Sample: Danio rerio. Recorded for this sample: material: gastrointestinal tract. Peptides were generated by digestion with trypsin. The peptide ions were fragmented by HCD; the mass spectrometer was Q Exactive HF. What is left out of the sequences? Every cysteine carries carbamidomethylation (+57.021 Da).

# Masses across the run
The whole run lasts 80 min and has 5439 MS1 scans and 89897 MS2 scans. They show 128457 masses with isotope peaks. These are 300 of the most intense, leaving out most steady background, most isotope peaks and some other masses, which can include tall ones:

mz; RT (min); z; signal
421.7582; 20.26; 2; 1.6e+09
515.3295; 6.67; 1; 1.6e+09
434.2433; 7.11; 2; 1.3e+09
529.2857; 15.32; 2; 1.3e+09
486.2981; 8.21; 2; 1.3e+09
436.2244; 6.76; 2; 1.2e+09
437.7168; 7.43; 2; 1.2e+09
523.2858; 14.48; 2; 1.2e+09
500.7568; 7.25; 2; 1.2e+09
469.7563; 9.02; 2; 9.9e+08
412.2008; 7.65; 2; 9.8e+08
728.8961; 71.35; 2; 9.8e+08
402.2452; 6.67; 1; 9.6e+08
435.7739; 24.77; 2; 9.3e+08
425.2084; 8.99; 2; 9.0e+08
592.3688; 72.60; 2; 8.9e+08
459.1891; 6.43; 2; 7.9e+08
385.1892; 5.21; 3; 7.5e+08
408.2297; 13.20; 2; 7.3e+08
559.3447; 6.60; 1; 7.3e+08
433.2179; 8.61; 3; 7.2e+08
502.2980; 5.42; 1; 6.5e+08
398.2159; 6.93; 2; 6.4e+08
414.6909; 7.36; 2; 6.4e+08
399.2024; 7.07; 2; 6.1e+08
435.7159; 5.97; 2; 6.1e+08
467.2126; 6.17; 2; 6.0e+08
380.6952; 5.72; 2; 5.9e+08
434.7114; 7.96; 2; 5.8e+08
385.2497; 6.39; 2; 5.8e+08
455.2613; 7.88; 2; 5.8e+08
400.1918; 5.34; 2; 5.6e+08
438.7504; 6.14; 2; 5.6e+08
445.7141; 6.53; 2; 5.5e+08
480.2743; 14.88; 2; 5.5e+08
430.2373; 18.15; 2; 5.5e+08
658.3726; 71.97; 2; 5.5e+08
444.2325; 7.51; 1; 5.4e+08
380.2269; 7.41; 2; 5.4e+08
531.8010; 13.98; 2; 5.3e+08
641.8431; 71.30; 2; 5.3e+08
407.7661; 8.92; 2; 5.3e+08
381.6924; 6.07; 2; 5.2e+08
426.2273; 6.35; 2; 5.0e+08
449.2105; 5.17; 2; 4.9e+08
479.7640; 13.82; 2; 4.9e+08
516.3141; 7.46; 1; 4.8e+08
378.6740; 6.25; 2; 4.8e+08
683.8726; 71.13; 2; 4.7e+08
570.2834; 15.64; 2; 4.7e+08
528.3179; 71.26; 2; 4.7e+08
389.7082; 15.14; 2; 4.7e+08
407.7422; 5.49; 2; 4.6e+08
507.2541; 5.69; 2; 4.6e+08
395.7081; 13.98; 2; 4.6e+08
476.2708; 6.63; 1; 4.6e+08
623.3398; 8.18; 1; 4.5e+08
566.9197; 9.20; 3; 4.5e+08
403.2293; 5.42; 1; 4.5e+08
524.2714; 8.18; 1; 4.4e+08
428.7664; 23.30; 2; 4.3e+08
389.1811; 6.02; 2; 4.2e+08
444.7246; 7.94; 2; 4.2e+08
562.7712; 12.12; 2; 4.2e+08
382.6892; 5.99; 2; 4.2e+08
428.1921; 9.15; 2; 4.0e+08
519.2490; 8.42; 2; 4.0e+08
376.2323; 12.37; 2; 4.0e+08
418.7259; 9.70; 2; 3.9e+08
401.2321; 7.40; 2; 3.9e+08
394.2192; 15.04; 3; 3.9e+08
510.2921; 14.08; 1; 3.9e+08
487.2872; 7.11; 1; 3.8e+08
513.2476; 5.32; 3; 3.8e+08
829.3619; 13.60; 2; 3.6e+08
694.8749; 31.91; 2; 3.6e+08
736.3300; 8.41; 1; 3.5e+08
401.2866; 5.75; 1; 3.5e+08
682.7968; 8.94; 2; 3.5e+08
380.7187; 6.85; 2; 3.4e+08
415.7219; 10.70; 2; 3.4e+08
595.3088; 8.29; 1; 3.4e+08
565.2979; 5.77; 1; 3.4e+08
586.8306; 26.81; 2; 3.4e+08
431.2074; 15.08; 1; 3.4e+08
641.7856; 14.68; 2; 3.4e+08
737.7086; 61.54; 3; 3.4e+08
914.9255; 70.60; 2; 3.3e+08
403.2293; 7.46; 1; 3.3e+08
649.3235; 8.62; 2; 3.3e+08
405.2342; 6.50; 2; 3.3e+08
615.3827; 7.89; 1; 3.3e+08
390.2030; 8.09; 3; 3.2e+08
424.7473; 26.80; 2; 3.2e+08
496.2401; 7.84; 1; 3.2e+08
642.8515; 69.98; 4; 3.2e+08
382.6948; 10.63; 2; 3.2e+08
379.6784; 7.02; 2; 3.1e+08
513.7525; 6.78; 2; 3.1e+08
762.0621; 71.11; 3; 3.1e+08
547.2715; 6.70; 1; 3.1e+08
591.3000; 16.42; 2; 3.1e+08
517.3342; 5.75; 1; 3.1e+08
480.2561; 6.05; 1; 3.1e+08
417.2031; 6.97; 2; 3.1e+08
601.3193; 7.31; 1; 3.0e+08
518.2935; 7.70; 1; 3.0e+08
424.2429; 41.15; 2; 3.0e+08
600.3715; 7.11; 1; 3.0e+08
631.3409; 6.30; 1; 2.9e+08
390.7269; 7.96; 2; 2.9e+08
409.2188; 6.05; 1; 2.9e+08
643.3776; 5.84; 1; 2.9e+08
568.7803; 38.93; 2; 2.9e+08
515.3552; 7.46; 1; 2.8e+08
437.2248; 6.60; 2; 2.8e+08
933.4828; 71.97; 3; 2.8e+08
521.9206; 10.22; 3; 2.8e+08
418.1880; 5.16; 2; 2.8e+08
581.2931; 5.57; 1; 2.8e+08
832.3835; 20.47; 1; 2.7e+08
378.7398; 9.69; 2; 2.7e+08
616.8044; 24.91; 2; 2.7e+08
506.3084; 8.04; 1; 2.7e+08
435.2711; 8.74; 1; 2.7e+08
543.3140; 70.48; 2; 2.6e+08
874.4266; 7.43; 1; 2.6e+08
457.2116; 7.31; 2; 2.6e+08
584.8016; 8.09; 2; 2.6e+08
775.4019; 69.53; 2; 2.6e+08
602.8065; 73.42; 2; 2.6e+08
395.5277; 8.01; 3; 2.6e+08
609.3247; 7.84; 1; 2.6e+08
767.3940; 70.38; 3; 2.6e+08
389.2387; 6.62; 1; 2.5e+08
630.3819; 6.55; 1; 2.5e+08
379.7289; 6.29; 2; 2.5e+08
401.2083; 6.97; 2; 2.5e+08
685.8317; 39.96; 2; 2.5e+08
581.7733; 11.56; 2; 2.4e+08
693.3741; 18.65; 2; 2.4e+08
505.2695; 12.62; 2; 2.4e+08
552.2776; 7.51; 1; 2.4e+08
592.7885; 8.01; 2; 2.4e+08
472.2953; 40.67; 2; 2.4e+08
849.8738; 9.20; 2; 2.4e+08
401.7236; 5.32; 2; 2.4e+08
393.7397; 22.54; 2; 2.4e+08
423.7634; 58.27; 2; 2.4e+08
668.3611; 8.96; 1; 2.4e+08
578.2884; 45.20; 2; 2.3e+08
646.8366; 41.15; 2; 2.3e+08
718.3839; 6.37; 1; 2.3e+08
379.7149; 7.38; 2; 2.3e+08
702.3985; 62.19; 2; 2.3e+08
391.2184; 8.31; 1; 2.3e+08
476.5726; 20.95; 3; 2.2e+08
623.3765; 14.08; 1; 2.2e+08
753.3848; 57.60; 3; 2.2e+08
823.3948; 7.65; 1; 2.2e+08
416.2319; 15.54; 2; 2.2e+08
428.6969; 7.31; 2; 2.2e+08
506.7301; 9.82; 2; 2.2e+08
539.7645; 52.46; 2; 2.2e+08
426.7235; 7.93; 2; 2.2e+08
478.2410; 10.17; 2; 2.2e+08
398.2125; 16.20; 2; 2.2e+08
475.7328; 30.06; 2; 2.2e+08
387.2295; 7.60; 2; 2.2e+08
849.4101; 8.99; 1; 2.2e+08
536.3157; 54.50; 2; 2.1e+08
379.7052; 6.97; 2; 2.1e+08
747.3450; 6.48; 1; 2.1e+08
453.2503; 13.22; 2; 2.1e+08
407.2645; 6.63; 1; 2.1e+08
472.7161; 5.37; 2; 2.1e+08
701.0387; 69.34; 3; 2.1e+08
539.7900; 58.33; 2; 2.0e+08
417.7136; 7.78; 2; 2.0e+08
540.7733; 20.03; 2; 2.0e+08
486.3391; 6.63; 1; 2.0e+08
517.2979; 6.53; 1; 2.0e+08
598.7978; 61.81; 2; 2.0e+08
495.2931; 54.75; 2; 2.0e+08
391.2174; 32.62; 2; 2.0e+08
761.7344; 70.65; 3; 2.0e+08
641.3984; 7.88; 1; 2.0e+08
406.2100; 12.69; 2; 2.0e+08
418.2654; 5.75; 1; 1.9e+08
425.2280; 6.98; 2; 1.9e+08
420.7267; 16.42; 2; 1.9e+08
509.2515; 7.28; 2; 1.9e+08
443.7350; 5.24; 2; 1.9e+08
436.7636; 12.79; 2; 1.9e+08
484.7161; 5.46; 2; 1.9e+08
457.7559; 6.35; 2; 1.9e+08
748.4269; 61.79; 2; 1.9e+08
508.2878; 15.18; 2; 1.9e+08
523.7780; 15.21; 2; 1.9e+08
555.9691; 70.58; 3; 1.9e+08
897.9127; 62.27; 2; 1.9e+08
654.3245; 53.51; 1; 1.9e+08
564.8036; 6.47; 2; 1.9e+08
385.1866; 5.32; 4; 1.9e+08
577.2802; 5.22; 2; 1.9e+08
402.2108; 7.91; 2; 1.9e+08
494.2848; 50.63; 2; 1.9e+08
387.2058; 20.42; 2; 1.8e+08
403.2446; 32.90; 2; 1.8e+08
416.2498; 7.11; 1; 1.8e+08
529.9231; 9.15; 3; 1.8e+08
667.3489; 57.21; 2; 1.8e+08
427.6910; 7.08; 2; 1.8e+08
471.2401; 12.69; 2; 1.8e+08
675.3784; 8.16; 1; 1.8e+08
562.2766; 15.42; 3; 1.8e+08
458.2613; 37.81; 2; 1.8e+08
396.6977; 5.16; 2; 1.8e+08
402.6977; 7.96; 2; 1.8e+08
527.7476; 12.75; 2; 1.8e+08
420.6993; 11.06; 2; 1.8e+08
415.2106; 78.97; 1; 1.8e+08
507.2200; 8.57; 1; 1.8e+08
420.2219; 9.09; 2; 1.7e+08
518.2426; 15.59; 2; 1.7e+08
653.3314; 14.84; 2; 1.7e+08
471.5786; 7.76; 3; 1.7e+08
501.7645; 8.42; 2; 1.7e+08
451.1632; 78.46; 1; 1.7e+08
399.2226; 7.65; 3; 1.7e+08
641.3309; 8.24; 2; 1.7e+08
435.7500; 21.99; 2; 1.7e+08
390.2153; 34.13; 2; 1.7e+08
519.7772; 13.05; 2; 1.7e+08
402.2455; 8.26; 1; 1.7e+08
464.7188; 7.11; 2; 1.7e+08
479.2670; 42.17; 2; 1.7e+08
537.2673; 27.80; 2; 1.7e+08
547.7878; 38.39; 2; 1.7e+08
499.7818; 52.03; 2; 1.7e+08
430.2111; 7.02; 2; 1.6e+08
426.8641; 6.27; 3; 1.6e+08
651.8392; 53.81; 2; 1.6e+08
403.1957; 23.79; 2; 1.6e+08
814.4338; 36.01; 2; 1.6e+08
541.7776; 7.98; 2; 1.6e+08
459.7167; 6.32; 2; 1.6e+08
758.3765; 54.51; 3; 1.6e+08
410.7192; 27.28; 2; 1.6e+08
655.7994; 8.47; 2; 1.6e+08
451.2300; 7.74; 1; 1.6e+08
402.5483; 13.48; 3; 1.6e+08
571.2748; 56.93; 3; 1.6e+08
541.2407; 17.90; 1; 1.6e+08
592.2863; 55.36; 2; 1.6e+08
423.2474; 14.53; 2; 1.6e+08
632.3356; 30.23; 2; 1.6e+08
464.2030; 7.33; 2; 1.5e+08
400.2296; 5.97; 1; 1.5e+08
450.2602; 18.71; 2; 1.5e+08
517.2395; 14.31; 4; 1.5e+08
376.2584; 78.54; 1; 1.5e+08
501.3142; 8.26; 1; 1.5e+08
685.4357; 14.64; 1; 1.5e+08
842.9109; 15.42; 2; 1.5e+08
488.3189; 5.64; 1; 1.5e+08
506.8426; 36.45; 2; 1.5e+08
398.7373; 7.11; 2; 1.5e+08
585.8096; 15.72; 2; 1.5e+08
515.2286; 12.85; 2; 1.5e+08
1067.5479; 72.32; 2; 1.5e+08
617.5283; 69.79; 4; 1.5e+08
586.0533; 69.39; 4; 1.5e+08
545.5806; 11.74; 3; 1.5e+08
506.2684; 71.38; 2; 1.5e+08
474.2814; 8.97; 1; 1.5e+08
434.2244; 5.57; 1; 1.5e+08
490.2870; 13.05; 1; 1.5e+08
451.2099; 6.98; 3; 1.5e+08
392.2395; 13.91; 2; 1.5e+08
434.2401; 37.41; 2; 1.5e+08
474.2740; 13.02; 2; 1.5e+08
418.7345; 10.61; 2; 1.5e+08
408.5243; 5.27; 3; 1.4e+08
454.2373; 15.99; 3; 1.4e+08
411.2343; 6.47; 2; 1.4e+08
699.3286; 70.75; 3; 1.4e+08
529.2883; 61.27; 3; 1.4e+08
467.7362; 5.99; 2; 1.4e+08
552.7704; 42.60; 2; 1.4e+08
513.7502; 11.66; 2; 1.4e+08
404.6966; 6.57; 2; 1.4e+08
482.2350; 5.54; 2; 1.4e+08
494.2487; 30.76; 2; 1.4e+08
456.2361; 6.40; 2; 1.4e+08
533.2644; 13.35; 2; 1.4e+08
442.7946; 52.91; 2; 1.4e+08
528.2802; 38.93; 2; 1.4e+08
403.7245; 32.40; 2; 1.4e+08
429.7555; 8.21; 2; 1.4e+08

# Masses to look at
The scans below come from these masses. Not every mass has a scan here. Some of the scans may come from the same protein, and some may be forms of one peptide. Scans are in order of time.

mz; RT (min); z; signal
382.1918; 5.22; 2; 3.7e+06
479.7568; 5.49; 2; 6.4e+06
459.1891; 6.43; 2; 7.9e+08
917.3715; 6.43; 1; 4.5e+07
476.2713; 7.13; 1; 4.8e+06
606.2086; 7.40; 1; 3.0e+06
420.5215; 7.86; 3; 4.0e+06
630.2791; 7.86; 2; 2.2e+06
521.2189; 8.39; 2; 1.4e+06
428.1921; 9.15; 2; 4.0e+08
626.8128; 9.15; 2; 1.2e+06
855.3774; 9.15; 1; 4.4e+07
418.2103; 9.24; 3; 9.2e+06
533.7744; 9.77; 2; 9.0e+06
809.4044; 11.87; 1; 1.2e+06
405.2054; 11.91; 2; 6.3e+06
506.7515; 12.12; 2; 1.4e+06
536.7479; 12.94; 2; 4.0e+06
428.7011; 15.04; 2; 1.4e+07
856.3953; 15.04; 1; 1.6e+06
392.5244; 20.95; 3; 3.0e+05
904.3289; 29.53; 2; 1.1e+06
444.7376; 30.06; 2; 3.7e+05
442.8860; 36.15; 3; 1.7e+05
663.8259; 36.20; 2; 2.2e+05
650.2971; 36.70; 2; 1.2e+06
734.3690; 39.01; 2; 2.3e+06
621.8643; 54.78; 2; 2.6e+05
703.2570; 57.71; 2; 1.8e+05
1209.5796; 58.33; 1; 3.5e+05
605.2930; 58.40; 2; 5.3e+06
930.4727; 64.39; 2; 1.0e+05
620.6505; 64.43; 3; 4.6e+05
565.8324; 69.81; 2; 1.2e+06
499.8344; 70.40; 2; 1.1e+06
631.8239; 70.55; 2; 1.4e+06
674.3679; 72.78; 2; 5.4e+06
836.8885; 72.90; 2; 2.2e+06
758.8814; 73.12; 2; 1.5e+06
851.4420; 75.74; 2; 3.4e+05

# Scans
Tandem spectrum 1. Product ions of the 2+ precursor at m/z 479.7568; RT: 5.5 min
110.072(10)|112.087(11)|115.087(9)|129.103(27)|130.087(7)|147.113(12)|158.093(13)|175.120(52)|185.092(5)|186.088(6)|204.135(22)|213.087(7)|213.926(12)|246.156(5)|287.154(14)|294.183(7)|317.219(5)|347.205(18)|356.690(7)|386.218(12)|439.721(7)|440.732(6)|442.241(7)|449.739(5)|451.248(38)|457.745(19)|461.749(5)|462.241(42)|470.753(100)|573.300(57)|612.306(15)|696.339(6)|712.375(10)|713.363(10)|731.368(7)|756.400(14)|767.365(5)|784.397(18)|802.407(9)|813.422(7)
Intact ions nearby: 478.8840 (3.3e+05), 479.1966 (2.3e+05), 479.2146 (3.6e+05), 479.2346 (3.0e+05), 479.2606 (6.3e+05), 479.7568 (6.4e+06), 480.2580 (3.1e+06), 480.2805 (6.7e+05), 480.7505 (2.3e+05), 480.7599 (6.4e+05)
Annotated peaks:
y1 175.12
y2 246.16
y3 347.21
y5 573.30
y5(2+) 287.15
b3 386.22
b5 612.31
b6 713.36
b7 784.40
y1-NH3 158.09
y6-NH3 712.38
y6-NH3(2+) 356.69
y7-NH3 813.42
b2-NH3 213.09
b6-NH3 696.34
b7-NH3 767.37
a7 756.40
prec-H2O(2+) 470.75
imm. R-NH3 112.09
Suggested sequence: QTRPETAR [95%]
Source protein: Ribosomal protein S10 (rps10, Q7T1J9)

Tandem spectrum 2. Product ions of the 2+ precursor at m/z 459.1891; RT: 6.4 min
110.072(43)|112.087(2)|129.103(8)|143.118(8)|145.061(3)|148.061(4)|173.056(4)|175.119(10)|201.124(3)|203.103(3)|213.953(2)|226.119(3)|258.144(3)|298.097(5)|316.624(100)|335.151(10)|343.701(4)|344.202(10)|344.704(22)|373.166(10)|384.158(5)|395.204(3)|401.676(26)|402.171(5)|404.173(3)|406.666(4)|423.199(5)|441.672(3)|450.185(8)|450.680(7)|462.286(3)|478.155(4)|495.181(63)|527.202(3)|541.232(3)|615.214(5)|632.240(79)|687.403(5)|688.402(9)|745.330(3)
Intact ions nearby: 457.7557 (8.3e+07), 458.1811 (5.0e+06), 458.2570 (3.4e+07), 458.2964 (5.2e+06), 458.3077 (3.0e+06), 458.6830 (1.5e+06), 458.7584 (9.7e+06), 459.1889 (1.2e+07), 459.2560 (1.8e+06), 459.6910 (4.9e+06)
Annotated peaks:
y1 175.12
y2 335.15
y3 495.18
y4 632.24
y4(2+) 316.62
y5 745.33
y5(2+) 373.17
y6(2+) 401.68
b2 173.06
b4 423.20
y3-NH3 478.16
y4-NH3 615.21
a2 145.06
a3 258.14
a4 395.20
prec-H2O(2+) 450.19
prec-NH3(2+) 450.68
internal HC 298.10
imm. H 110.07
imm. R-NH3 112.09
Suggested sequence: DGIHCCR [99%]
Source protein: Granulin 2 isoform X1 (grna.2, A0AC58HXJ3)

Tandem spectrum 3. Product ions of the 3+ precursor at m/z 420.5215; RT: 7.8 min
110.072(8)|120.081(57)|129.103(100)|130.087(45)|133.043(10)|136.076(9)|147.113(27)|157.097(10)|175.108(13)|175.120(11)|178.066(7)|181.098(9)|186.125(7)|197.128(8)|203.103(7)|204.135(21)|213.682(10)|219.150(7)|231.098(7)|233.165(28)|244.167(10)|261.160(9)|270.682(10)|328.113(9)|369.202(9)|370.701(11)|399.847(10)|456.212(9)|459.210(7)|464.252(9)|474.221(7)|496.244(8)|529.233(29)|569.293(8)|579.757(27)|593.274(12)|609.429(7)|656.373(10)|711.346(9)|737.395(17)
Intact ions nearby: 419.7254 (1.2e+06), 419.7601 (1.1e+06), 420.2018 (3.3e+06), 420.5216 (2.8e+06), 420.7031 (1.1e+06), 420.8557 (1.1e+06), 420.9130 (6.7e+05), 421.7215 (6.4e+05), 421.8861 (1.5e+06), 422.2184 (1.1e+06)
Annotated peaks:
y1 147.11
y2 204.14
y6 737.40
y6(2+) 369.20
y8(2+) 529.23
y9(2+) 579.76
b2 203.10
y1-H2O 129.10
y1-NH3 130.09
y2-H2O 186.13
a2 175.11
imm. C(cam) 133.04
imm. Y 136.08
Suggested sequence: TTCCRTP[Oxidation]YGK [45%]; or something unlisted [55%]
Source protein: Granulin 2 isoform X1 (grna.2, A0AC58HXJ3), if the peptide is right

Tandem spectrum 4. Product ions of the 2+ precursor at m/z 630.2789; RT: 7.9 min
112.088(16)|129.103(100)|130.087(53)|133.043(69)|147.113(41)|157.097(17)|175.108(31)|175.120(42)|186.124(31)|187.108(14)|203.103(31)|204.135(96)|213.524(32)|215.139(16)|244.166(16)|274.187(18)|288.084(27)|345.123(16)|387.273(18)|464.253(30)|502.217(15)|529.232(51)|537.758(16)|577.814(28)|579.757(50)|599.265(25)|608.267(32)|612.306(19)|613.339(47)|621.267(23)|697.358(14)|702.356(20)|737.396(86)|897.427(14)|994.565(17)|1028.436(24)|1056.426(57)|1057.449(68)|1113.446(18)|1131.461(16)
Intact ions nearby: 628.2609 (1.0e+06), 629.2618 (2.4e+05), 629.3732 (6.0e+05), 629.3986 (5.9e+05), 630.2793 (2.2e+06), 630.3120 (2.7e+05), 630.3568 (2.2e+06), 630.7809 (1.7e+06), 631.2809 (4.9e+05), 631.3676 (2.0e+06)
Annotated peaks:
y1 147.11
y2 204.14
y6 737.40
y7 897.43
y8 1057.45
y8(2+) 529.23
y9(2+) 579.76
b2 203.10
b8 1056.43
b9 1113.45
y1-H2O 129.10
y1-NH3 130.09
y2-H2O 186.12
y2-NH3 187.11
b3-H2O 345.12
a2 175.11
a8 1028.44
imm. R-NH3 112.09
imm. C(cam) 133.04
Suggested sequence: TTCCRTP[Oxidation]YGK [55%]; or something unlisted [45%]
Source protein: Granulin 2 isoform X1 (grna.2, A0AC58HXJ3), if the peptide is right

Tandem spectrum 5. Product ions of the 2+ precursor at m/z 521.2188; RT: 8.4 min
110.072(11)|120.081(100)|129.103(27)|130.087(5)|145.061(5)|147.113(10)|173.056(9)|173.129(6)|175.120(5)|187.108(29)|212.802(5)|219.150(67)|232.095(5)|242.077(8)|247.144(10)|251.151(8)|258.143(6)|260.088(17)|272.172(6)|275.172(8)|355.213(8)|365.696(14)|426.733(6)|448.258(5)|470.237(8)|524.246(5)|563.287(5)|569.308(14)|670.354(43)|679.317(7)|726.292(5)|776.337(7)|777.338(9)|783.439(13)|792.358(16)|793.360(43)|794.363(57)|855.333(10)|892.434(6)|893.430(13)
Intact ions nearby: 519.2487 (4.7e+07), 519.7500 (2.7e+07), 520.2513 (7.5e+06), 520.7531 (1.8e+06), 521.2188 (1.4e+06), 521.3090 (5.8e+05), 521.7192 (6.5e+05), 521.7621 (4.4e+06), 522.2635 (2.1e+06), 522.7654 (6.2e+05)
Annotated peaks:
y2 187.11
b2 251.15
b6 726.29
b7 855.33
imm. H 110.07
Suggested sequence: IHEGCEEPA [40%]; or something unlisted [60%]
Source protein: Clathrin heavy chain (cltca, A0A286YAZ4), if the peptide is right

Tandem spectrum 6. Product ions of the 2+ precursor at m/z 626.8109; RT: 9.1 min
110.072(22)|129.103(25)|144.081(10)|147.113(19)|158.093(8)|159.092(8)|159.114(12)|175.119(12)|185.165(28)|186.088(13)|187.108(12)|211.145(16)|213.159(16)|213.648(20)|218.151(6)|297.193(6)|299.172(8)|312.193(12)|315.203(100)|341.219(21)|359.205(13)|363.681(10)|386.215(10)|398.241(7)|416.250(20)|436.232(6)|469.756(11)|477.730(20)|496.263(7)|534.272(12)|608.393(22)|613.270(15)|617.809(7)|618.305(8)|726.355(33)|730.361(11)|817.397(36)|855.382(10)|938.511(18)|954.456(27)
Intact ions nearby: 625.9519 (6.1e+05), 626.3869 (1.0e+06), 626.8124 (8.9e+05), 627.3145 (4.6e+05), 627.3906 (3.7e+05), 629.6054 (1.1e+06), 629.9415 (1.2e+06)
Annotated peaks:
y1 175.12
y3 359.21
y4 496.26
y6 730.36
y7 817.40
y8 954.46
y8(2+) 477.73
y9(2+) 534.27
b2 186.09
b3 299.17
b4 436.23
a2 158.09
prec-H2O(2+) 617.81
prec-NH3(2+) 618.31
imm. H 110.07
Suggested sequence: NALHSSFHPSR [99%]
Source protein: Ependymin-like 1 (epdl1, F1RA32)

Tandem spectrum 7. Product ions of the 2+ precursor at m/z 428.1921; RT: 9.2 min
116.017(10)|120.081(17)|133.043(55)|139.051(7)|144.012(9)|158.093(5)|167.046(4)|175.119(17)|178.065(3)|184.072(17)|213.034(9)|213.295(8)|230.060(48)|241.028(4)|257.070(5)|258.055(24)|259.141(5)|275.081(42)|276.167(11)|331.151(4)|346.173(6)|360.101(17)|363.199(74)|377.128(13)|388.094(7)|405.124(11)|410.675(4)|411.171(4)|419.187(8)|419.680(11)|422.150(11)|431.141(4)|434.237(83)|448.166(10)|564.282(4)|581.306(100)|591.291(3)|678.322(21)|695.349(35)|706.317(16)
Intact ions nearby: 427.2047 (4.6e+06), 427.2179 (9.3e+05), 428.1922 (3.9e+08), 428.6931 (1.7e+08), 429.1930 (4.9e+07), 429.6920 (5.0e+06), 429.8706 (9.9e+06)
Annotated peaks:
y1 175.12
y2 276.17
y3 363.20
y4 434.24
y5 581.31
y6 695.35
b2 275.08
b3 422.15
y1-NH3 158.09
y2-NH3 259.14
y3-NH3 346.17
y5-NH3 564.28
y6-NH3 678.32
b2-H2O 257.07
b2-NH3 258.06
b3-NH3 405.12
a1 133.04
prec-H2O(2+) 419.19
prec-NH3(2+) 419.68
imm. F 120.08
Suggested sequence: CNFASTR [99%]
Source protein: Granulin 2 isoform X1 (grna.2, A0AC58HXJ3)

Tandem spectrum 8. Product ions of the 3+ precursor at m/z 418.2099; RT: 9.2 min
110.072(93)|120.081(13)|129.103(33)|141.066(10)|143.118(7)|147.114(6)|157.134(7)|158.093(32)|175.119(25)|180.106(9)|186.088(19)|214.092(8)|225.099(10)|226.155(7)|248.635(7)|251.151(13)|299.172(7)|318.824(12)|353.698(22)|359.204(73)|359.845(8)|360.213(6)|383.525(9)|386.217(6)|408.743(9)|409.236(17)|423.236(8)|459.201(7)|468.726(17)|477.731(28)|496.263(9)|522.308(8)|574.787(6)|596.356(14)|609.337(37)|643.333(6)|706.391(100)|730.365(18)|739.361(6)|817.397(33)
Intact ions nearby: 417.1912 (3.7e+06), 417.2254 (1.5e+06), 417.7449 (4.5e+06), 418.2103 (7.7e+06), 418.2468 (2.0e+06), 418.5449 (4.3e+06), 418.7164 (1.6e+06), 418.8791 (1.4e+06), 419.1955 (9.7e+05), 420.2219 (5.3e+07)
The same neutral mass as scan 6, in a different charge state and at about the same time. The peaks in common include that scan's b2, b3, y1, y3, y4, y6, y7 and y8(2+).
Annotated peaks:
y1 175.12
y3 359.20
y3(2+) 180.11
y4 496.26
y4(2+) 248.64
y5 643.33
y6 730.37
y7 817.40
y8(2+) 477.73
y8(3+) 318.82
b2 186.09
b3 299.17
y8-H2O(2+) 468.73
b7-H2O 739.36
a2 158.09
internal HS 225.10
internal LH 251.15
internal HSSF 459.20
imm. H 110.07
imm. F 120.08
Suggested sequence: NALHSSFHPSR [99%]
Source protein: Ependymin-like 1 (epdl1, F1RA32)

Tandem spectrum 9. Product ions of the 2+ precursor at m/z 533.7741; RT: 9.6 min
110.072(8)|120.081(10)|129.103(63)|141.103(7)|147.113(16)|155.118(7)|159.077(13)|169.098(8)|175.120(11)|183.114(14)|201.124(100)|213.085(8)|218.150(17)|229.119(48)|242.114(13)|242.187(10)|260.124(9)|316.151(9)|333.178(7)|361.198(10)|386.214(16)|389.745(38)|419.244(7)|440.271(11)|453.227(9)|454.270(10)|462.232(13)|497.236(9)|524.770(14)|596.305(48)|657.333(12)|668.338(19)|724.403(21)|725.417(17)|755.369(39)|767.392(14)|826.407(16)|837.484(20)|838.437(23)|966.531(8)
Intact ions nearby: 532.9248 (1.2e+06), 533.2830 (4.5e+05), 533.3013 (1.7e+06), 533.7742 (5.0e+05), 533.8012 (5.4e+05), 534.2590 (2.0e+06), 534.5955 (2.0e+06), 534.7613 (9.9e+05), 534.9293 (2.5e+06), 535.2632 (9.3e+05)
Annotated peaks:
y1 147.11
y6 767.39
y7 838.44
b2 229.12
y1-H2O 129.10
a2 201.12
prec-H2O(2+) 524.77
imm. F 120.08
Suggested sequence: EVASEFKEK [90%]
Source protein: Protein disulfide-isomerase A2 isoform X1 (pdia2, A0AC58HIL2)

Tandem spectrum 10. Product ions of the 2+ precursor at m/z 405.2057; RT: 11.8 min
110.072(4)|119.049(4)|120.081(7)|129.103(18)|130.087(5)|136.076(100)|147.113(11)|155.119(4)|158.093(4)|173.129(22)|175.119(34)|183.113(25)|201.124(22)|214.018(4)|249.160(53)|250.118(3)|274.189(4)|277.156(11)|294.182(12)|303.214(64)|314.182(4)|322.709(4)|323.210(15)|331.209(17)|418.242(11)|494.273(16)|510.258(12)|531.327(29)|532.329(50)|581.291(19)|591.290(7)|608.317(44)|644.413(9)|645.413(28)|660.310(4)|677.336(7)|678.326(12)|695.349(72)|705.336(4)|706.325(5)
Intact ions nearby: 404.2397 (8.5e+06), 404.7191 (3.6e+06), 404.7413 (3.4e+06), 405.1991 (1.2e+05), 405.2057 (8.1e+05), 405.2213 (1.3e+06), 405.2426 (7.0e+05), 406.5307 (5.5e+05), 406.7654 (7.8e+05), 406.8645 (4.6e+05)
Compared with scan 9, the neutral mass is about 257.14 Da lighter. The peaks in common include that scan's y1. Shifted by that mass: scan 9's y6 to 510.26 (y4 here), y7 to 581.29 (y5 here).
Annotated peaks:
y1 147.11
y2 294.18
y4 510.26
y5 581.29
y1-H2O 129.10
y1-NH3 130.09
y2-NH3 277.16
a2 201.12
imm. F 120.08
Suggested sequence: EVASEFK [90%]
Source protein: Protein disulfide-isomerase A2 isoform X1 (pdia2, A0AC58HIL2)

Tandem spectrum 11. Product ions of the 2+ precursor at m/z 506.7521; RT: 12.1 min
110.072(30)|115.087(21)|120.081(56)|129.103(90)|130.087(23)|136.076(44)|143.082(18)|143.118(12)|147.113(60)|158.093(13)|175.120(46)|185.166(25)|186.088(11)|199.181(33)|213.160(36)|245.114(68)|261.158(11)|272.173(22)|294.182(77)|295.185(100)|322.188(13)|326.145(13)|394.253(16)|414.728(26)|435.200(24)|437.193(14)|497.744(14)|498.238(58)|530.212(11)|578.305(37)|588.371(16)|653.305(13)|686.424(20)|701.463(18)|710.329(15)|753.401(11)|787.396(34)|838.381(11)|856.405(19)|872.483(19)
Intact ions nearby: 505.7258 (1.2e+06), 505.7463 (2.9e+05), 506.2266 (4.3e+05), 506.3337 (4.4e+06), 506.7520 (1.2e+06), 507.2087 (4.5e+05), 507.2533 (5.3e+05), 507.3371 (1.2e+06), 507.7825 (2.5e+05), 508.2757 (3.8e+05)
Annotated peaks:
y1 175.12
y5 578.31
y7 856.41
b3 435.20
b5 653.31
b6 710.33
b7 838.38
y1-NH3 158.09
prec-H2O(2+) 497.74
prec-NH3(2+) 498.24
imm. F 120.08
imm. Y 136.08
Suggested sequence: RYDAFGQR [98%]
Source protein: Ependymin-like 1 (epdl1, F1RA32)

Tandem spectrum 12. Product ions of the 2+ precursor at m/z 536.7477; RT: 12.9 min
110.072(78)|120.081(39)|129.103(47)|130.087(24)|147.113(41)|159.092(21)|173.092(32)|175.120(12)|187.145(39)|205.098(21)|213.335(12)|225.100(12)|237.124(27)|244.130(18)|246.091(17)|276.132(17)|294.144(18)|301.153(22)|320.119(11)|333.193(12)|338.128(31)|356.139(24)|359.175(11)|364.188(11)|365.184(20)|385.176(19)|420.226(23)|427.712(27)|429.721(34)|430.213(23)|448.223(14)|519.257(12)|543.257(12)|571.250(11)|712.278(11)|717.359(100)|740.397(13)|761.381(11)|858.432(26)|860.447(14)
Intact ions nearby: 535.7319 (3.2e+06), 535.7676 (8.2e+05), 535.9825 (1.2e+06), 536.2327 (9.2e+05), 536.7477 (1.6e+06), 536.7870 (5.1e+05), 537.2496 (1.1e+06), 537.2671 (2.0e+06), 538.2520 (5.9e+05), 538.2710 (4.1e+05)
Annotated peaks:
y1 147.11
y2 333.19
y4 519.26
y6 717.36
y7(2+) 427.71
b3 356.14
y1-H2O 129.10
y1-NH3 130.09
b3-H2O 338.13
internal PTDAW 571.25
imm. H 110.07
imm. W 159.09
Suggested sequence: MSHPTDAWK [99%]
Source protein: Clathrin heavy chain (cltca, A0A286YAZ4)

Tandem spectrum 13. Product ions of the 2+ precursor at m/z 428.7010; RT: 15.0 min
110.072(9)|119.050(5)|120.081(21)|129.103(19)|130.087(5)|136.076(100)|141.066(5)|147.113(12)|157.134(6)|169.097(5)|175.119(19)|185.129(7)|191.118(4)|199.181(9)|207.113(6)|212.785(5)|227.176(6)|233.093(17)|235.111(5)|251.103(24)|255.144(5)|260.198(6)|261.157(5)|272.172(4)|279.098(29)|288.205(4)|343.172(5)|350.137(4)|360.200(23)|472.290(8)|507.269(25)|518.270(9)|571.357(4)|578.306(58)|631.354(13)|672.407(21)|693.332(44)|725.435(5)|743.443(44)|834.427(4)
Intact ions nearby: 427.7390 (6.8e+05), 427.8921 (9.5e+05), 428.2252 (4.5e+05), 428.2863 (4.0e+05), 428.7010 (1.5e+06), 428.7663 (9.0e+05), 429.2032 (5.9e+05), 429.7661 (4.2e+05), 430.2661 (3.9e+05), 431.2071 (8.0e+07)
Compared with scan 11, this peptide measures about 156.10 Da lighter. Recurring here: that scan's y1 and y5. Moved by the same mass: scan 11's b3 to 279.10 (b2 here).
Annotated peaks:
y1 175.12
y3 360.20
y4 507.27
y5 578.31
y6 693.33
b2 279.10
b3 350.14
y3-NH3 343.17
a2 251.10
imm. F 120.08
imm. Y 136.08
Suggested sequence: YDAFGQR [99%]
Source protein: Ependymin-like 1 (epdl1, F1RA32)

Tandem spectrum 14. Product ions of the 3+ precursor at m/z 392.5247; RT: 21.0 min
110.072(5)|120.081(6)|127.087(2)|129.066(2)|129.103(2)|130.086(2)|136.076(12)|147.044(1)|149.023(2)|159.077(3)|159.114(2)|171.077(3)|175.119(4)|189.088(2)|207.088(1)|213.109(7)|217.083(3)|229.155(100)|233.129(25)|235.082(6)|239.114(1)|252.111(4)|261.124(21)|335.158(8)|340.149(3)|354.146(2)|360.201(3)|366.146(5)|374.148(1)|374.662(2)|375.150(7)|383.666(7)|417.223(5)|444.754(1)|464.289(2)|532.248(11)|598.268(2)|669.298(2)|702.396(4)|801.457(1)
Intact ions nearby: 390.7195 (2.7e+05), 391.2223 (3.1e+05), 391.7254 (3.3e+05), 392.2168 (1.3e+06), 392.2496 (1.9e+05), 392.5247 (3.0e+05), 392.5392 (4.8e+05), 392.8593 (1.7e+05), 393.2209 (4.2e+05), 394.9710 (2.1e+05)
Annotated peaks:
y1 175.12
y3 360.20
b4 598.27
b5 669.30
b5(2+) 335.16
imm. F 120.08
imm. Y 136.08
Suggested sequence: YRYDAFGQR [45%]; or something unlisted [55%]
Source protein: Ependymin-like 1 (epdl1, F1RA32), if the peptide is right

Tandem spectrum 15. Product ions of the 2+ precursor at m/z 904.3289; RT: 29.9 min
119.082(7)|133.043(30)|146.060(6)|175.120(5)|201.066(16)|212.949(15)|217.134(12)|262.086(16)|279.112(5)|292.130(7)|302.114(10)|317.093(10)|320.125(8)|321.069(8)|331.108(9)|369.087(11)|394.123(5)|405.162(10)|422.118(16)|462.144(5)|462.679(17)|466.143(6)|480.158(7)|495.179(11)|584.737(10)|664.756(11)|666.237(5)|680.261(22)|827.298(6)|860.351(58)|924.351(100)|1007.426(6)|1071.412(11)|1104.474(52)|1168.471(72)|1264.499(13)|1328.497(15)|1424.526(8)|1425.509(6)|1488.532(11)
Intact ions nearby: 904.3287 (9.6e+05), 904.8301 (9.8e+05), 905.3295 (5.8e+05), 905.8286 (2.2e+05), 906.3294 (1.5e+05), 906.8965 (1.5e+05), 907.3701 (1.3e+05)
Annotated peaks:
y1 175.12
y3 495.18
y5 680.26
y6 827.30
y7 924.35
y7(2+) 462.68
y8 1071.41
y9 1168.47
y9(2+) 584.74
y10 1328.50
y10(2+) 664.76
y11 1488.53
b2 320.13
b3 480.16
y7-CH4SO 860.35
y8-CH4SO 1007.43
y9-CH4SO 1104.47
y10-CH4SO 1264.50
y11-CH4SO 1424.53
b2-H2O 302.11
b3-H2O 462.14
a2 292.13
internal TC 262.09
internal CC 321.07
internal CPF 405.16
internal TCC 422.12
imm. C(cam) 133.04
Suggested sequence: W[Dioxidation]TCCPFPM[Oxidation]GQCCR [90%]
Source protein: Granulin 2 isoform X1 (grna.2, A0AC58HXJ3)

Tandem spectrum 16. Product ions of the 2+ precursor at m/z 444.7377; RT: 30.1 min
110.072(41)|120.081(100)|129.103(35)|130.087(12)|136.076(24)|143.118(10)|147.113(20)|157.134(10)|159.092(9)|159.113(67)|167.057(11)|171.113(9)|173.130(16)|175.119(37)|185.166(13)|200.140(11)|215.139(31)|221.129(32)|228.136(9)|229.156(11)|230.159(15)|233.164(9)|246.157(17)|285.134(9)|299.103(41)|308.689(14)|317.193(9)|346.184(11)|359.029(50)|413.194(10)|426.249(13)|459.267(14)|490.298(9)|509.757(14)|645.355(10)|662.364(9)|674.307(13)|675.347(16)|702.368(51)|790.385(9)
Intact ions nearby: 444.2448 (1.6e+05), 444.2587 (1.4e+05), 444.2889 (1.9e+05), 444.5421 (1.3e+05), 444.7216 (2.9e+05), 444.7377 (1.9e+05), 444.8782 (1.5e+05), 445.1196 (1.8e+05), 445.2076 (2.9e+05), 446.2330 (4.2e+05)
Annotated peaks:
y1 175.12
y3 346.18
y4 459.27
y6 702.37
a2 159.11
imm. W 159.09
Suggested sequence: SVGWLGNR [90%]
Source protein: GH3 domain-containing (ghdc, F1QSN8)

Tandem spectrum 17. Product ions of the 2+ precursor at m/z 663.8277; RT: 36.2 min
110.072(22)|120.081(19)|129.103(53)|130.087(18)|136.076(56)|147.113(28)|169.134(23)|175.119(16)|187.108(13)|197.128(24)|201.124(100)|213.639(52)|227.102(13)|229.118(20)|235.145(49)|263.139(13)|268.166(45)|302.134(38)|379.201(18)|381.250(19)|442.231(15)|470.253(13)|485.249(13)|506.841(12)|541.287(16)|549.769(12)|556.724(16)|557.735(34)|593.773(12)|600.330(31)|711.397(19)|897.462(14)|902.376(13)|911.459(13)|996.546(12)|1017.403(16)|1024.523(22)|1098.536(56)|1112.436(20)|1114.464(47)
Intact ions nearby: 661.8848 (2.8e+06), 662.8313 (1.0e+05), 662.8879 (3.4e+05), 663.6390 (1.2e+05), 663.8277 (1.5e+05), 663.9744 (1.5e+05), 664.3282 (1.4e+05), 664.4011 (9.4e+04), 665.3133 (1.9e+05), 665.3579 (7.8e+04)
Annotated peaks:
y1 147.11
y3 470.25
y4 541.29
y6 711.40
y8 897.46
y11 1098.54
y11(2+) 549.77
b2 229.12
y1-H2O 129.10
y1-NH3 130.09
a2 201.12
imm. H 110.07
Suggested sequence: DIGGSDAGLAHWK [99%]
Source protein: Nuclear pore complex protein Nup98-Nup96 (nup98, E7F981)

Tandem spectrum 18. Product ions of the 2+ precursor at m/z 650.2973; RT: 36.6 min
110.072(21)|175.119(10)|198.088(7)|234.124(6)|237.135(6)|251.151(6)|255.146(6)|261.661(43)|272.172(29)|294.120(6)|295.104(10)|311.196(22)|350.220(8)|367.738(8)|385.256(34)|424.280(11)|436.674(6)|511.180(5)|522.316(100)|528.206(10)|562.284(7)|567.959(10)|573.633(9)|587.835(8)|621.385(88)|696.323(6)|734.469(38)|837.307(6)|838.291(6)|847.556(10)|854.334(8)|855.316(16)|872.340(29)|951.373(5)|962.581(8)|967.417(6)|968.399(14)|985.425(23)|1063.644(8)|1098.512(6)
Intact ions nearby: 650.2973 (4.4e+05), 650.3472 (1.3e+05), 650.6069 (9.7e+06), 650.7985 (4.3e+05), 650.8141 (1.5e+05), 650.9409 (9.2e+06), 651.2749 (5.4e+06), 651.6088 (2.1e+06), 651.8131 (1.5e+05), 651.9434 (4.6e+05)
Annotated peaks:
y6 696.32
a2 234.12
Suggested sequence: NFNEVAFDESK [60%]; or something unlisted [40%]
Source protein: Protein disulfide-isomerase A2 isoform X1 (pdia2, A0AC58HIL2), if the peptide is right

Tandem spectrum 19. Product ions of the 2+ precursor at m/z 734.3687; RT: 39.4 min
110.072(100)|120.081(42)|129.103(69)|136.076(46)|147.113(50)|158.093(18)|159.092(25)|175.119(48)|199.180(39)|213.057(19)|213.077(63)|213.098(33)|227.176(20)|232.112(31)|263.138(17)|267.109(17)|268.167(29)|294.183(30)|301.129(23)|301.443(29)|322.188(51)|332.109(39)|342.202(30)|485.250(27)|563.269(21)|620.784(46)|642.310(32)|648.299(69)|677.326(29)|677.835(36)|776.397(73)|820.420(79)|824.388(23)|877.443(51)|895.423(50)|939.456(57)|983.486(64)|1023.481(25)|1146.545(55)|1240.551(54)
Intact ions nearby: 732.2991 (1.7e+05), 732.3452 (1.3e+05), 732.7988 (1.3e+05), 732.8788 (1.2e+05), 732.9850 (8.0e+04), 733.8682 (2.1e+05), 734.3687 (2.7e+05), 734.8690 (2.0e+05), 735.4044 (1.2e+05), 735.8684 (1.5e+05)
Annotated peaks:
y1 147.11
y2 294.18
y7 820.42
y8 983.49
y9 1146.55
y10(2+) 642.31
y11(2+) 677.84
b3 322.19
b4 485.25
y1-H2O 129.10
imm. H 110.07
imm. F 120.08
imm. Y 136.08
Suggested sequence: LAHYYPINSDFK [98%]
Source protein: Solute carrier family 4 member 4a isoform X1 (slc4a4a, A0AC58JKC2)
Probably mixed in: ILDWYKENTER, 2+, precursor 733.87. Ions: y1 175.12, b2 227.18, b3 342.20, y5 648.30, y6 776.40, y7 939.46

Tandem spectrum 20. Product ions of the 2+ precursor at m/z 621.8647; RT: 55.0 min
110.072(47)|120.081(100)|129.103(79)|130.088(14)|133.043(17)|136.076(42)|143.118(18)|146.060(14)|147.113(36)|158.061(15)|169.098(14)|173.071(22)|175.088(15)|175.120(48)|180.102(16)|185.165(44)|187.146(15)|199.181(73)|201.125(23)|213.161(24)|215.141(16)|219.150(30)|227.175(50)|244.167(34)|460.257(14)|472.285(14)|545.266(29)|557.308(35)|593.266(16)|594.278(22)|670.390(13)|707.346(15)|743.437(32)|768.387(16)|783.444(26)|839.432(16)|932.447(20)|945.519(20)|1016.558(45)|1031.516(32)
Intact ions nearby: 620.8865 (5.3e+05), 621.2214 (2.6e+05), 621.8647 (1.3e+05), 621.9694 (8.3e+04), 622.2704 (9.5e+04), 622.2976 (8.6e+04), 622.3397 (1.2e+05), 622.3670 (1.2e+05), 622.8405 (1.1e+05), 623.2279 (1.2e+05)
Annotated peaks:
y1 147.11
y2 244.17
y6 670.39
y8 945.52
y9 1016.56
b2 227.18
y1-H2O 129.10
y1-NH3 130.09
a2 199.18
internal LAFQ 460.26
imm. F 120.08
Suggested sequence: LLAFQNAQLPK [99%]
Source protein: Exonuclease 3'-5' domain-containing protein 2 (exd2, B0JZN3)

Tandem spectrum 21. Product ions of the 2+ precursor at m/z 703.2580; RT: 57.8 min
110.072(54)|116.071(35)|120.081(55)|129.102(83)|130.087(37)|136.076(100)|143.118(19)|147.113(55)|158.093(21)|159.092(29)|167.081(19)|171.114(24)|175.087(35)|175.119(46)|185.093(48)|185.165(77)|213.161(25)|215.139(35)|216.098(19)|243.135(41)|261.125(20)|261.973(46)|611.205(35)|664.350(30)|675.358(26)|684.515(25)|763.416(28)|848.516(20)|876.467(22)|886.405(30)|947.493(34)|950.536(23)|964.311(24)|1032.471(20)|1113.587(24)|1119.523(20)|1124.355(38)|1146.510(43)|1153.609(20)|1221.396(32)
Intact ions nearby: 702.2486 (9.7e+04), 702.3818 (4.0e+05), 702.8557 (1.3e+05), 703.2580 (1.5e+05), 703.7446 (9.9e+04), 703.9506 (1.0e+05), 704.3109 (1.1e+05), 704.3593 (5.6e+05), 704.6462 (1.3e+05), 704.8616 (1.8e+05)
Annotated peaks: none made
Suggested sequence: no confident match

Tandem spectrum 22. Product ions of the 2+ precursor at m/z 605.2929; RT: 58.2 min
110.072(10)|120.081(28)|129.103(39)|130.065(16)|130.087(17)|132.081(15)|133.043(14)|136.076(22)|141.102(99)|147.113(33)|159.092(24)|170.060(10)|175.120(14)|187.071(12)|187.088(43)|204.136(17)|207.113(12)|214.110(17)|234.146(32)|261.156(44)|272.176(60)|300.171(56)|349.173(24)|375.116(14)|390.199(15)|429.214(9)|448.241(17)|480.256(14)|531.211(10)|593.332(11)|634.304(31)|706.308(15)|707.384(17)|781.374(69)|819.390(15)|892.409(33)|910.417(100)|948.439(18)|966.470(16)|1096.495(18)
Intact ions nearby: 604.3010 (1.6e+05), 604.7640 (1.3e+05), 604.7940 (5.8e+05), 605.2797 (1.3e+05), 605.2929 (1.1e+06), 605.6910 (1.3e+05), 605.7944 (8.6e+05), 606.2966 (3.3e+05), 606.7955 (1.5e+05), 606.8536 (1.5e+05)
Annotated peaks:
y1 147.11
y2 234.15
y3 349.17
y4 448.24
y6 634.30
y7 781.37
y8 910.42
y9 1096.50
b2 300.17
b3 429.21
y1-H2O 129.10
y1-NH3 130.09
y8-H2O 892.41
a2 272.18
internal GE 187.07
imm. F 120.08
imm. W 159.09
Suggested sequence: LWEFGEVDSK [99%]
Source protein: Ependymin-like 1 (epdl1, F1RA32)

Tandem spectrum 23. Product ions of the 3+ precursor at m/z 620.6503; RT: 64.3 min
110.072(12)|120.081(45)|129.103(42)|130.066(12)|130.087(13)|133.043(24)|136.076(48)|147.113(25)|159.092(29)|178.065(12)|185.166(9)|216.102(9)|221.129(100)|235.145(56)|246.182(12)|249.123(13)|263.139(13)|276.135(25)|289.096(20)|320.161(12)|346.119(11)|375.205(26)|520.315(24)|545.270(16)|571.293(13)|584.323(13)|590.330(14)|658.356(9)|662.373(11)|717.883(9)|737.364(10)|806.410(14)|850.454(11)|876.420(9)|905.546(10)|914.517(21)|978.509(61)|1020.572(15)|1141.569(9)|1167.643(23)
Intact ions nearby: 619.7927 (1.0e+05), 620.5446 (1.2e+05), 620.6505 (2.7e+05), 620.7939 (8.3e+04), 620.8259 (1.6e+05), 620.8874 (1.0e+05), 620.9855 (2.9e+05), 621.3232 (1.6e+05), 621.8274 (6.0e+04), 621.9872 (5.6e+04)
Annotated peaks:
y1 147.11
y4 520.32
y8 905.55
y9 1020.57
y10 1167.64
y10(2+) 584.32
y12(2+) 662.37
y14(2+) 806.41
b2 249.12
y1-H2O 129.10
y1-NH3 130.09
y13-NH3(2+) 717.88
a2 221.13
internal CQ 289.10
internal CQG 346.12
imm. F 120.08
imm. C(cam) 133.04
imm. Y 136.08
Suggested sequence: TFCQGVFDGTVKPYLK [90%]
Source protein: Protein disulfide-isomerase A2 isoform X1 (pdia2, A0AC58HIL2)
Probably mixed in: VYGALM[Oxidation]WSLGK, 2+, precursor 620.82. Ions: b2 263.14, b3 320.16, y5 590.33, y6 737.36, y7 850.45, y9 978.51, y10 1141.57

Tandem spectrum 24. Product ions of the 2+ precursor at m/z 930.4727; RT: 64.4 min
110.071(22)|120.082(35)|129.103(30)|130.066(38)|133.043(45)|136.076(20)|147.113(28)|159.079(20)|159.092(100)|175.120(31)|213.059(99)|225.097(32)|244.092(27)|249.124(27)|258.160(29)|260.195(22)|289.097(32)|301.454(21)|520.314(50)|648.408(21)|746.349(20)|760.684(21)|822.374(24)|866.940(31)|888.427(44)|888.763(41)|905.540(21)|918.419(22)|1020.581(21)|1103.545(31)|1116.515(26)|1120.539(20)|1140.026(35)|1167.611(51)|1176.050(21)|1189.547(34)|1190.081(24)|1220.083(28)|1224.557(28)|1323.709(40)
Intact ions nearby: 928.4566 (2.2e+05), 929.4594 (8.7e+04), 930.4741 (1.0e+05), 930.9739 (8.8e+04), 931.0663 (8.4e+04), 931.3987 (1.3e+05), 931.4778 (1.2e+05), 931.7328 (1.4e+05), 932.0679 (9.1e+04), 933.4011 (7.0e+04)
The same neutral mass as scan 23, in a different charge state and at about the same time. Shared peaks include that scan's b2, y1, y4, y8 and y9.
Annotated peaks:
y1 147.11
y2 260.20
y4 520.31
y5 648.41
y8 905.54
y9 1020.58
y12 1323.71
b2 249.12
y1-H2O 129.10
b7-H2O 822.37
imm. F 120.08
imm. C(cam) 133.04
imm. Y 136.08
Suggested sequence: TFCQGVFDGTVKPYLK [99%]
Source protein: Protein disulfide-isomerase A2 isoform X1 (pdia2, A0AC58HIL2)

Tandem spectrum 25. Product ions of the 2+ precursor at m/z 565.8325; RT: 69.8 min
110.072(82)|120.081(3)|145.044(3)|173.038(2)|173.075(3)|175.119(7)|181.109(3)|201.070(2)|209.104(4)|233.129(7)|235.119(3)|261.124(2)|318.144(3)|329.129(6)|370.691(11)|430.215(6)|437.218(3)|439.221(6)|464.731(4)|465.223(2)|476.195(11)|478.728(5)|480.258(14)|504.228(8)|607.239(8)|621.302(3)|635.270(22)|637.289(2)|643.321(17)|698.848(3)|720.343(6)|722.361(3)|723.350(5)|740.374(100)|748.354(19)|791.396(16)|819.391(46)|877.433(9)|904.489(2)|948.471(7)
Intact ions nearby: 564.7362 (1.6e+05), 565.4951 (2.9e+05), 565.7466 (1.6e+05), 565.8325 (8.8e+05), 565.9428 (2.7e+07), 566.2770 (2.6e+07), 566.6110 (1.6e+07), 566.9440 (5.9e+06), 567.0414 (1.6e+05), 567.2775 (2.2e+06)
Annotated peaks:
y1 175.12
y6 791.40
y7 904.49
Suggested sequence: LLLSWLETR [60%]; or something unlisted [40%]
Source protein: a variant or close relative of Clathrin heavy chain (cltca, A0A286YAZ4), if the peptide is right

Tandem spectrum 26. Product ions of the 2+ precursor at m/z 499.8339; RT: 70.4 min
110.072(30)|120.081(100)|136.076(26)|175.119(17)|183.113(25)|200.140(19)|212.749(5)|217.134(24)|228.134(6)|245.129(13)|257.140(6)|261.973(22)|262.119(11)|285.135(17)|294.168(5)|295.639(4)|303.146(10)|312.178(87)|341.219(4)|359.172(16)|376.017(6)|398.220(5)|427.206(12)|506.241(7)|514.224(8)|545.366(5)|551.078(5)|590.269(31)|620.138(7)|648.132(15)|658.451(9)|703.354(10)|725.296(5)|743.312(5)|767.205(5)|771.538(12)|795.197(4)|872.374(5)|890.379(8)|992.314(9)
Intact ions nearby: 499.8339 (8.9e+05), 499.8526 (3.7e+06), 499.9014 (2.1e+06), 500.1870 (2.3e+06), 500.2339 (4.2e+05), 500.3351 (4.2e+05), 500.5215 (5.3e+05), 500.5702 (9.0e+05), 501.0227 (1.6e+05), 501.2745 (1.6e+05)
Annotated peaks:
y5 545.37
y6 658.45
y7 771.54
b2 228.13
b3 341.22
a2 200.14
Suggested sequence: NLLILTAIK [55%]; or something unlisted [45%]
Source protein: Clathrin heavy chain (cltca, A0A286YAZ4), if the peptide is right

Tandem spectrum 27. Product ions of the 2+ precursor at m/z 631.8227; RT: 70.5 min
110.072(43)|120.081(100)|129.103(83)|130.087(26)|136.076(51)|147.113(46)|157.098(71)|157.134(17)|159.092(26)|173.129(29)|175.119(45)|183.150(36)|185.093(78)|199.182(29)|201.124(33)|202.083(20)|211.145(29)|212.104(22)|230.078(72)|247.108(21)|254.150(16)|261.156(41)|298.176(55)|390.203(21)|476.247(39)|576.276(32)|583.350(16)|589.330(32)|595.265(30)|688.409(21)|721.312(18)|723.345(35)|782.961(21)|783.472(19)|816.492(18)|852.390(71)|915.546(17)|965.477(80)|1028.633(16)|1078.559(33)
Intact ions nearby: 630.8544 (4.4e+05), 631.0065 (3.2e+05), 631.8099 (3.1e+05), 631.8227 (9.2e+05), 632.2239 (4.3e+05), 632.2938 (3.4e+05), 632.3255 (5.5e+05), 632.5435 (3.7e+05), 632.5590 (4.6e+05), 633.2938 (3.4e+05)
Annotated peaks:
y1 147.11
y2 261.16
y3 390.20
y4 576.28
y5 723.35
y6 852.39
y7 965.48
y8 1078.56
b2 185.09
b3 298.18
y1-H2O 129.10
y1-NH3 130.09
a2 157.10
internal PI-CO 183.15
internal PI 211.15
imm. F 120.08
imm. W 159.09
Suggested sequence: SPIIEFWENK [99%]
Source protein: Transporter (slc6a8, A0A8M1P953)

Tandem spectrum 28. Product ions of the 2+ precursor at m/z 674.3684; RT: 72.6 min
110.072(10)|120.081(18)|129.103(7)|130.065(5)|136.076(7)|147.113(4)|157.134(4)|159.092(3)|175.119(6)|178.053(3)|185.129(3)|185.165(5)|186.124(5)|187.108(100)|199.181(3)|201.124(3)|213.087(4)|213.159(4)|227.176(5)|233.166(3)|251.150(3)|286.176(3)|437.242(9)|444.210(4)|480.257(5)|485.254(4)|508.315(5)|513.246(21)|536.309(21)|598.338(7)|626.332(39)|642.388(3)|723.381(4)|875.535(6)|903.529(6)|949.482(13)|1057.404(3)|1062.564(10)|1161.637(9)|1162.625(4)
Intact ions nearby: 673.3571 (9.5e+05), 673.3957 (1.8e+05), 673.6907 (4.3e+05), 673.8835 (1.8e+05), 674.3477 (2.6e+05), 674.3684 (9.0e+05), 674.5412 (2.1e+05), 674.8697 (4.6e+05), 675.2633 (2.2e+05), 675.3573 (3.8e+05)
Annotated peaks:
y2 187.11
y3 286.18
b4 513.25
b5 626.33
b6 723.38
b8 949.48
b9 1062.56
b10 1161.64
a4 485.25
a5 598.34
internal IV-CO 185.17
internal IV 213.16
internal LH 251.15
internal LPPE 437.24
internal PPEIV 536.31
imm. H 110.07
imm. F 120.08
Suggested sequence: DFLHLPPEIVPA [99%]
Source protein: Ribosomal protein S10 (rps10, Q7T1J9)

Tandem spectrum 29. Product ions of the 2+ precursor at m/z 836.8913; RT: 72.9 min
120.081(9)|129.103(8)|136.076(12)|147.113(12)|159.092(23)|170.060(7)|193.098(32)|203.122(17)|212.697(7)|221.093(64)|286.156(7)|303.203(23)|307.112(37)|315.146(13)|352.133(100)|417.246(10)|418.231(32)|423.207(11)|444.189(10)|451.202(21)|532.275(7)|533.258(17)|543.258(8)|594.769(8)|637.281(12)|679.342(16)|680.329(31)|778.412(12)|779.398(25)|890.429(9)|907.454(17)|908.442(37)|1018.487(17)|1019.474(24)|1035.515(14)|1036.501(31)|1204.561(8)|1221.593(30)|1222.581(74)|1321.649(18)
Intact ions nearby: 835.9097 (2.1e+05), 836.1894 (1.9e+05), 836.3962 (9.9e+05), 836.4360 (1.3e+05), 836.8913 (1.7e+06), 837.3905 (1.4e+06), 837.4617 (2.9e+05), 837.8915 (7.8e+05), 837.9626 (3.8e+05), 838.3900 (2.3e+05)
Annotated peaks:
y1 147.11
y3 303.20
y4 417.25
y5 532.28
y6 679.34
y7 778.41
y8 907.45
y9 1035.52
y10 1221.59
b2 221.09
b3 352.13
b4 451.20
b5 637.28
y1-H2O 129.10
y8-NH3 890.43
y9-NH3 1018.49
y10-NH3 1204.56
a2 193.10
a4 423.21
internal VW 286.16
internal WQ 315.15
internal WQE 444.19
internal VWQE 543.26
imm. F 120.08
imm. Y 136.08
imm. W 159.09
Suggested sequence: GYMVWQEVFDNGVK with an M+1 precursor [90%]
Source protein: Beta-hexosaminidase (hexb, A2BHD8)

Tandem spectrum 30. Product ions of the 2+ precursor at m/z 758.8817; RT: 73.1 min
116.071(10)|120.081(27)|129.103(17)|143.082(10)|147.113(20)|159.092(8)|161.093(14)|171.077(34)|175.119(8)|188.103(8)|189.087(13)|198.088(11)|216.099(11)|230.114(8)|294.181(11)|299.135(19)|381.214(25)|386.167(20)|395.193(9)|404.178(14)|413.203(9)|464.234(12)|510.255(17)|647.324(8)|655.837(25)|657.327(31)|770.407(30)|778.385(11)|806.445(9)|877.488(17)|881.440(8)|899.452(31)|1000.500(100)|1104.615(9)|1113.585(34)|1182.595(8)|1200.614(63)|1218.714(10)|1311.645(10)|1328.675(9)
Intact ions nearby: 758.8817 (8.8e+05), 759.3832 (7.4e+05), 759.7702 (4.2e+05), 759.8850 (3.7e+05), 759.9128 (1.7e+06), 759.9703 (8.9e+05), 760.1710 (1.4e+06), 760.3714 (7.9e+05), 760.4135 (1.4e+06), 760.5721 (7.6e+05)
Annotated peaks:
y1 147.11
y2 294.18
y3 381.21
y4 510.26
y5 657.33
y6 770.41
y7 899.45
y8 1000.50
y9 1113.59
y10 1200.61
y11 1328.68
b2 189.09
b4 404.18
y1-H2O 129.10
y7-H2O 881.44
y10-H2O 1182.60
y11-NH3 1311.65
y11-H2O(2+) 655.84
b2-H2O 171.08
b3-H2O 299.14
b4-H2O 386.17
a2 161.09
internal QS-CO 188.10
internal QS-H2O 198.09
internal QS 216.10
internal TQ 230.11
imm. F 120.08
Suggested sequence: STQSLTELFESFK [99%]
Source protein: Clathrin heavy chain (cltca, A0A286YAZ4)

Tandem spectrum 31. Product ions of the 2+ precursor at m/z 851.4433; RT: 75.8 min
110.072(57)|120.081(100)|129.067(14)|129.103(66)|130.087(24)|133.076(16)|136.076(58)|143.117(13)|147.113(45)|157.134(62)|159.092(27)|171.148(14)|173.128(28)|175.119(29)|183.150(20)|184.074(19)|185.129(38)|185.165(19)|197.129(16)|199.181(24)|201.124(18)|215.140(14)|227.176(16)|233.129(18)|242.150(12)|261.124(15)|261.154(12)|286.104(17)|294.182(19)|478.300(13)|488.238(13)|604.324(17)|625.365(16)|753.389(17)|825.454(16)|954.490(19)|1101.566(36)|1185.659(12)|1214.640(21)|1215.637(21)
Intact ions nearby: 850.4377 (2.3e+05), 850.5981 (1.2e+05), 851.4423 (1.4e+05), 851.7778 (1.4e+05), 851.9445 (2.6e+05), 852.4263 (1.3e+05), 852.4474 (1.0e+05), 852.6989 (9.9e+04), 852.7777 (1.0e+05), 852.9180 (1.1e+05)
Annotated peaks:
y1 147.11
y2 294.18
y4 478.30
y5 625.37
y7 825.45
y8 954.49
y9 1101.57
y10 1214.64
b2 185.13
b5 488.24
y1-H2O 129.10
y1-NH3 130.09
a2 157.13
internal IS-CO 173.13
internal IS 201.12
imm. F 120.08
y10 isotope 1215.64
Suggested sequence: AISSELFEEAFAIFK [99%]
Source protein: Clathrin heavy chain (cltca, A0A286YAZ4)

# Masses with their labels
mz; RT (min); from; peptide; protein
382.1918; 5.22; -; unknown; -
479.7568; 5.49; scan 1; QTRPETAR; rps10
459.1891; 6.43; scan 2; DGIHCCR; grna.2
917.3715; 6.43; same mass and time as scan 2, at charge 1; DGIHCCR; grna.2
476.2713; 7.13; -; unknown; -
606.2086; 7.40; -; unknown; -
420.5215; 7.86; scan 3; TTCCRTP[Oxidation]YGK (only a guess); grna.2, if the peptide is right
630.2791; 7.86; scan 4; TTCCRTP[Oxidation]YGK (uncertain); grna.2, if the peptide is right
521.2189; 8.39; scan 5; IHEGCEEPA (only a guess); cltca, if the peptide is right
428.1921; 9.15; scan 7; CNFASTR; grna.2
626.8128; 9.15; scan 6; NALHSSFHPSR; epdl1
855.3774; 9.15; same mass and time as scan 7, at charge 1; CNFASTR; grna.2
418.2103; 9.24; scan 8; NALHSSFHPSR; epdl1
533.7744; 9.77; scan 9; EVASEFKEK; pdia2
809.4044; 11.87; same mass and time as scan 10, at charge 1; EVASEFK; pdia2
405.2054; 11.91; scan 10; EVASEFK; pdia2
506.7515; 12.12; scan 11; RYDAFGQR; epdl1
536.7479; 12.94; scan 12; MSHPTDAWK; cltca
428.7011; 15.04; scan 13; YDAFGQR; epdl1
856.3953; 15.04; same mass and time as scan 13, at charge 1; YDAFGQR; epdl1
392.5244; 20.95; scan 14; YRYDAFGQR (only a guess); epdl1, if the peptide is right
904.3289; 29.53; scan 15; W[Dioxidation]TCCPFPM[Oxidation]GQCCR; grna.2
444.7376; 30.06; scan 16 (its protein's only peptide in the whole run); SVGWLGNR; ghdc (rests on one peptide)
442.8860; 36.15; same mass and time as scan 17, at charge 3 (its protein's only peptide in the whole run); DIGGSDAGLAHWK; nup98 (rests on one peptide)
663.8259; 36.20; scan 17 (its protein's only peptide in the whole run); DIGGSDAGLAHWK; nup98 (rests on one peptide)
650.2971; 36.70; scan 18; NFNEVAFDESK (uncertain); pdia2, if the peptide is right
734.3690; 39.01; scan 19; LAHYYPINSDFK; slc4a4a
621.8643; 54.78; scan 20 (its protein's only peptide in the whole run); LLAFQNAQLPK; exd2 (rests on one peptide)
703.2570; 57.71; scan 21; unknown; -
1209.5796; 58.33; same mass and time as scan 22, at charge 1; LWEFGEVDSK; epdl1
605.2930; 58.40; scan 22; LWEFGEVDSK; epdl1
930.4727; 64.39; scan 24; TFCQGVFDGTVKPYLK; pdia2
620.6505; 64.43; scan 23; TFCQGVFDGTVKPYLK; pdia2
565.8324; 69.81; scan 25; LLLSWLETR (uncertain); a variant or close relative of cltca, if the peptide is right
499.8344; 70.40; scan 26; NLLILTAIK (uncertain); cltca, if the peptide is right
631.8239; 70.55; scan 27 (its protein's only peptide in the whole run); SPIIEFWENK; slc6a8 (rests on one peptide)
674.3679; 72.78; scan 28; DFLHLPPEIVPA; rps10
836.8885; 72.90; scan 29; GYMVWQEVFDNGVK with an M+1 precursor; hexb
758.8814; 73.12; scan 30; STQSLTELFESFK; cltca
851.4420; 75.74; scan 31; AISSELFEEAFAIFK; cltca

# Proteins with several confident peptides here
- Scans 1 and 28: 2 peptides of Ribosomal protein S10 (rps10, Q7T1J9). These scans cover residues 81-92 and 97-104 of its 166 residues.
- Scans 2, 7 and 15: 3 peptides of Granulin 2 isoform X1 (grna.2, A0AC58HXJ3). These scans cover residues 76-95 and 100-106 of its 165 residues. Scans 3 and 4 may belong here too.
- Scans 6, 8, 11, 13 and 22: 4 peptides of Ependymin-like 1 (epdl1, F1RA32). These scans cover residues 53-60, 63-72 and 100-110 of its 213 residues. Scan 14 may belong here too.
- Scans 9, 10, 23 and 24: 3 peptides of Protein disulfide-isomerase A2 isoform X1 (pdia2, A0AC58HIL2). These scans cover residues 313-321 and 376-391 of its 555 residues. Scan 18 may belong here too.
- Scans 12, 30 and 31: 3 peptides of Clathrin heavy chain (cltca, A0A286YAZ4). These scans cover residues 694-706, 1063-1077 and 1383-1391 of its 1684 residues. Scans 5, 25 and 26 may belong here too.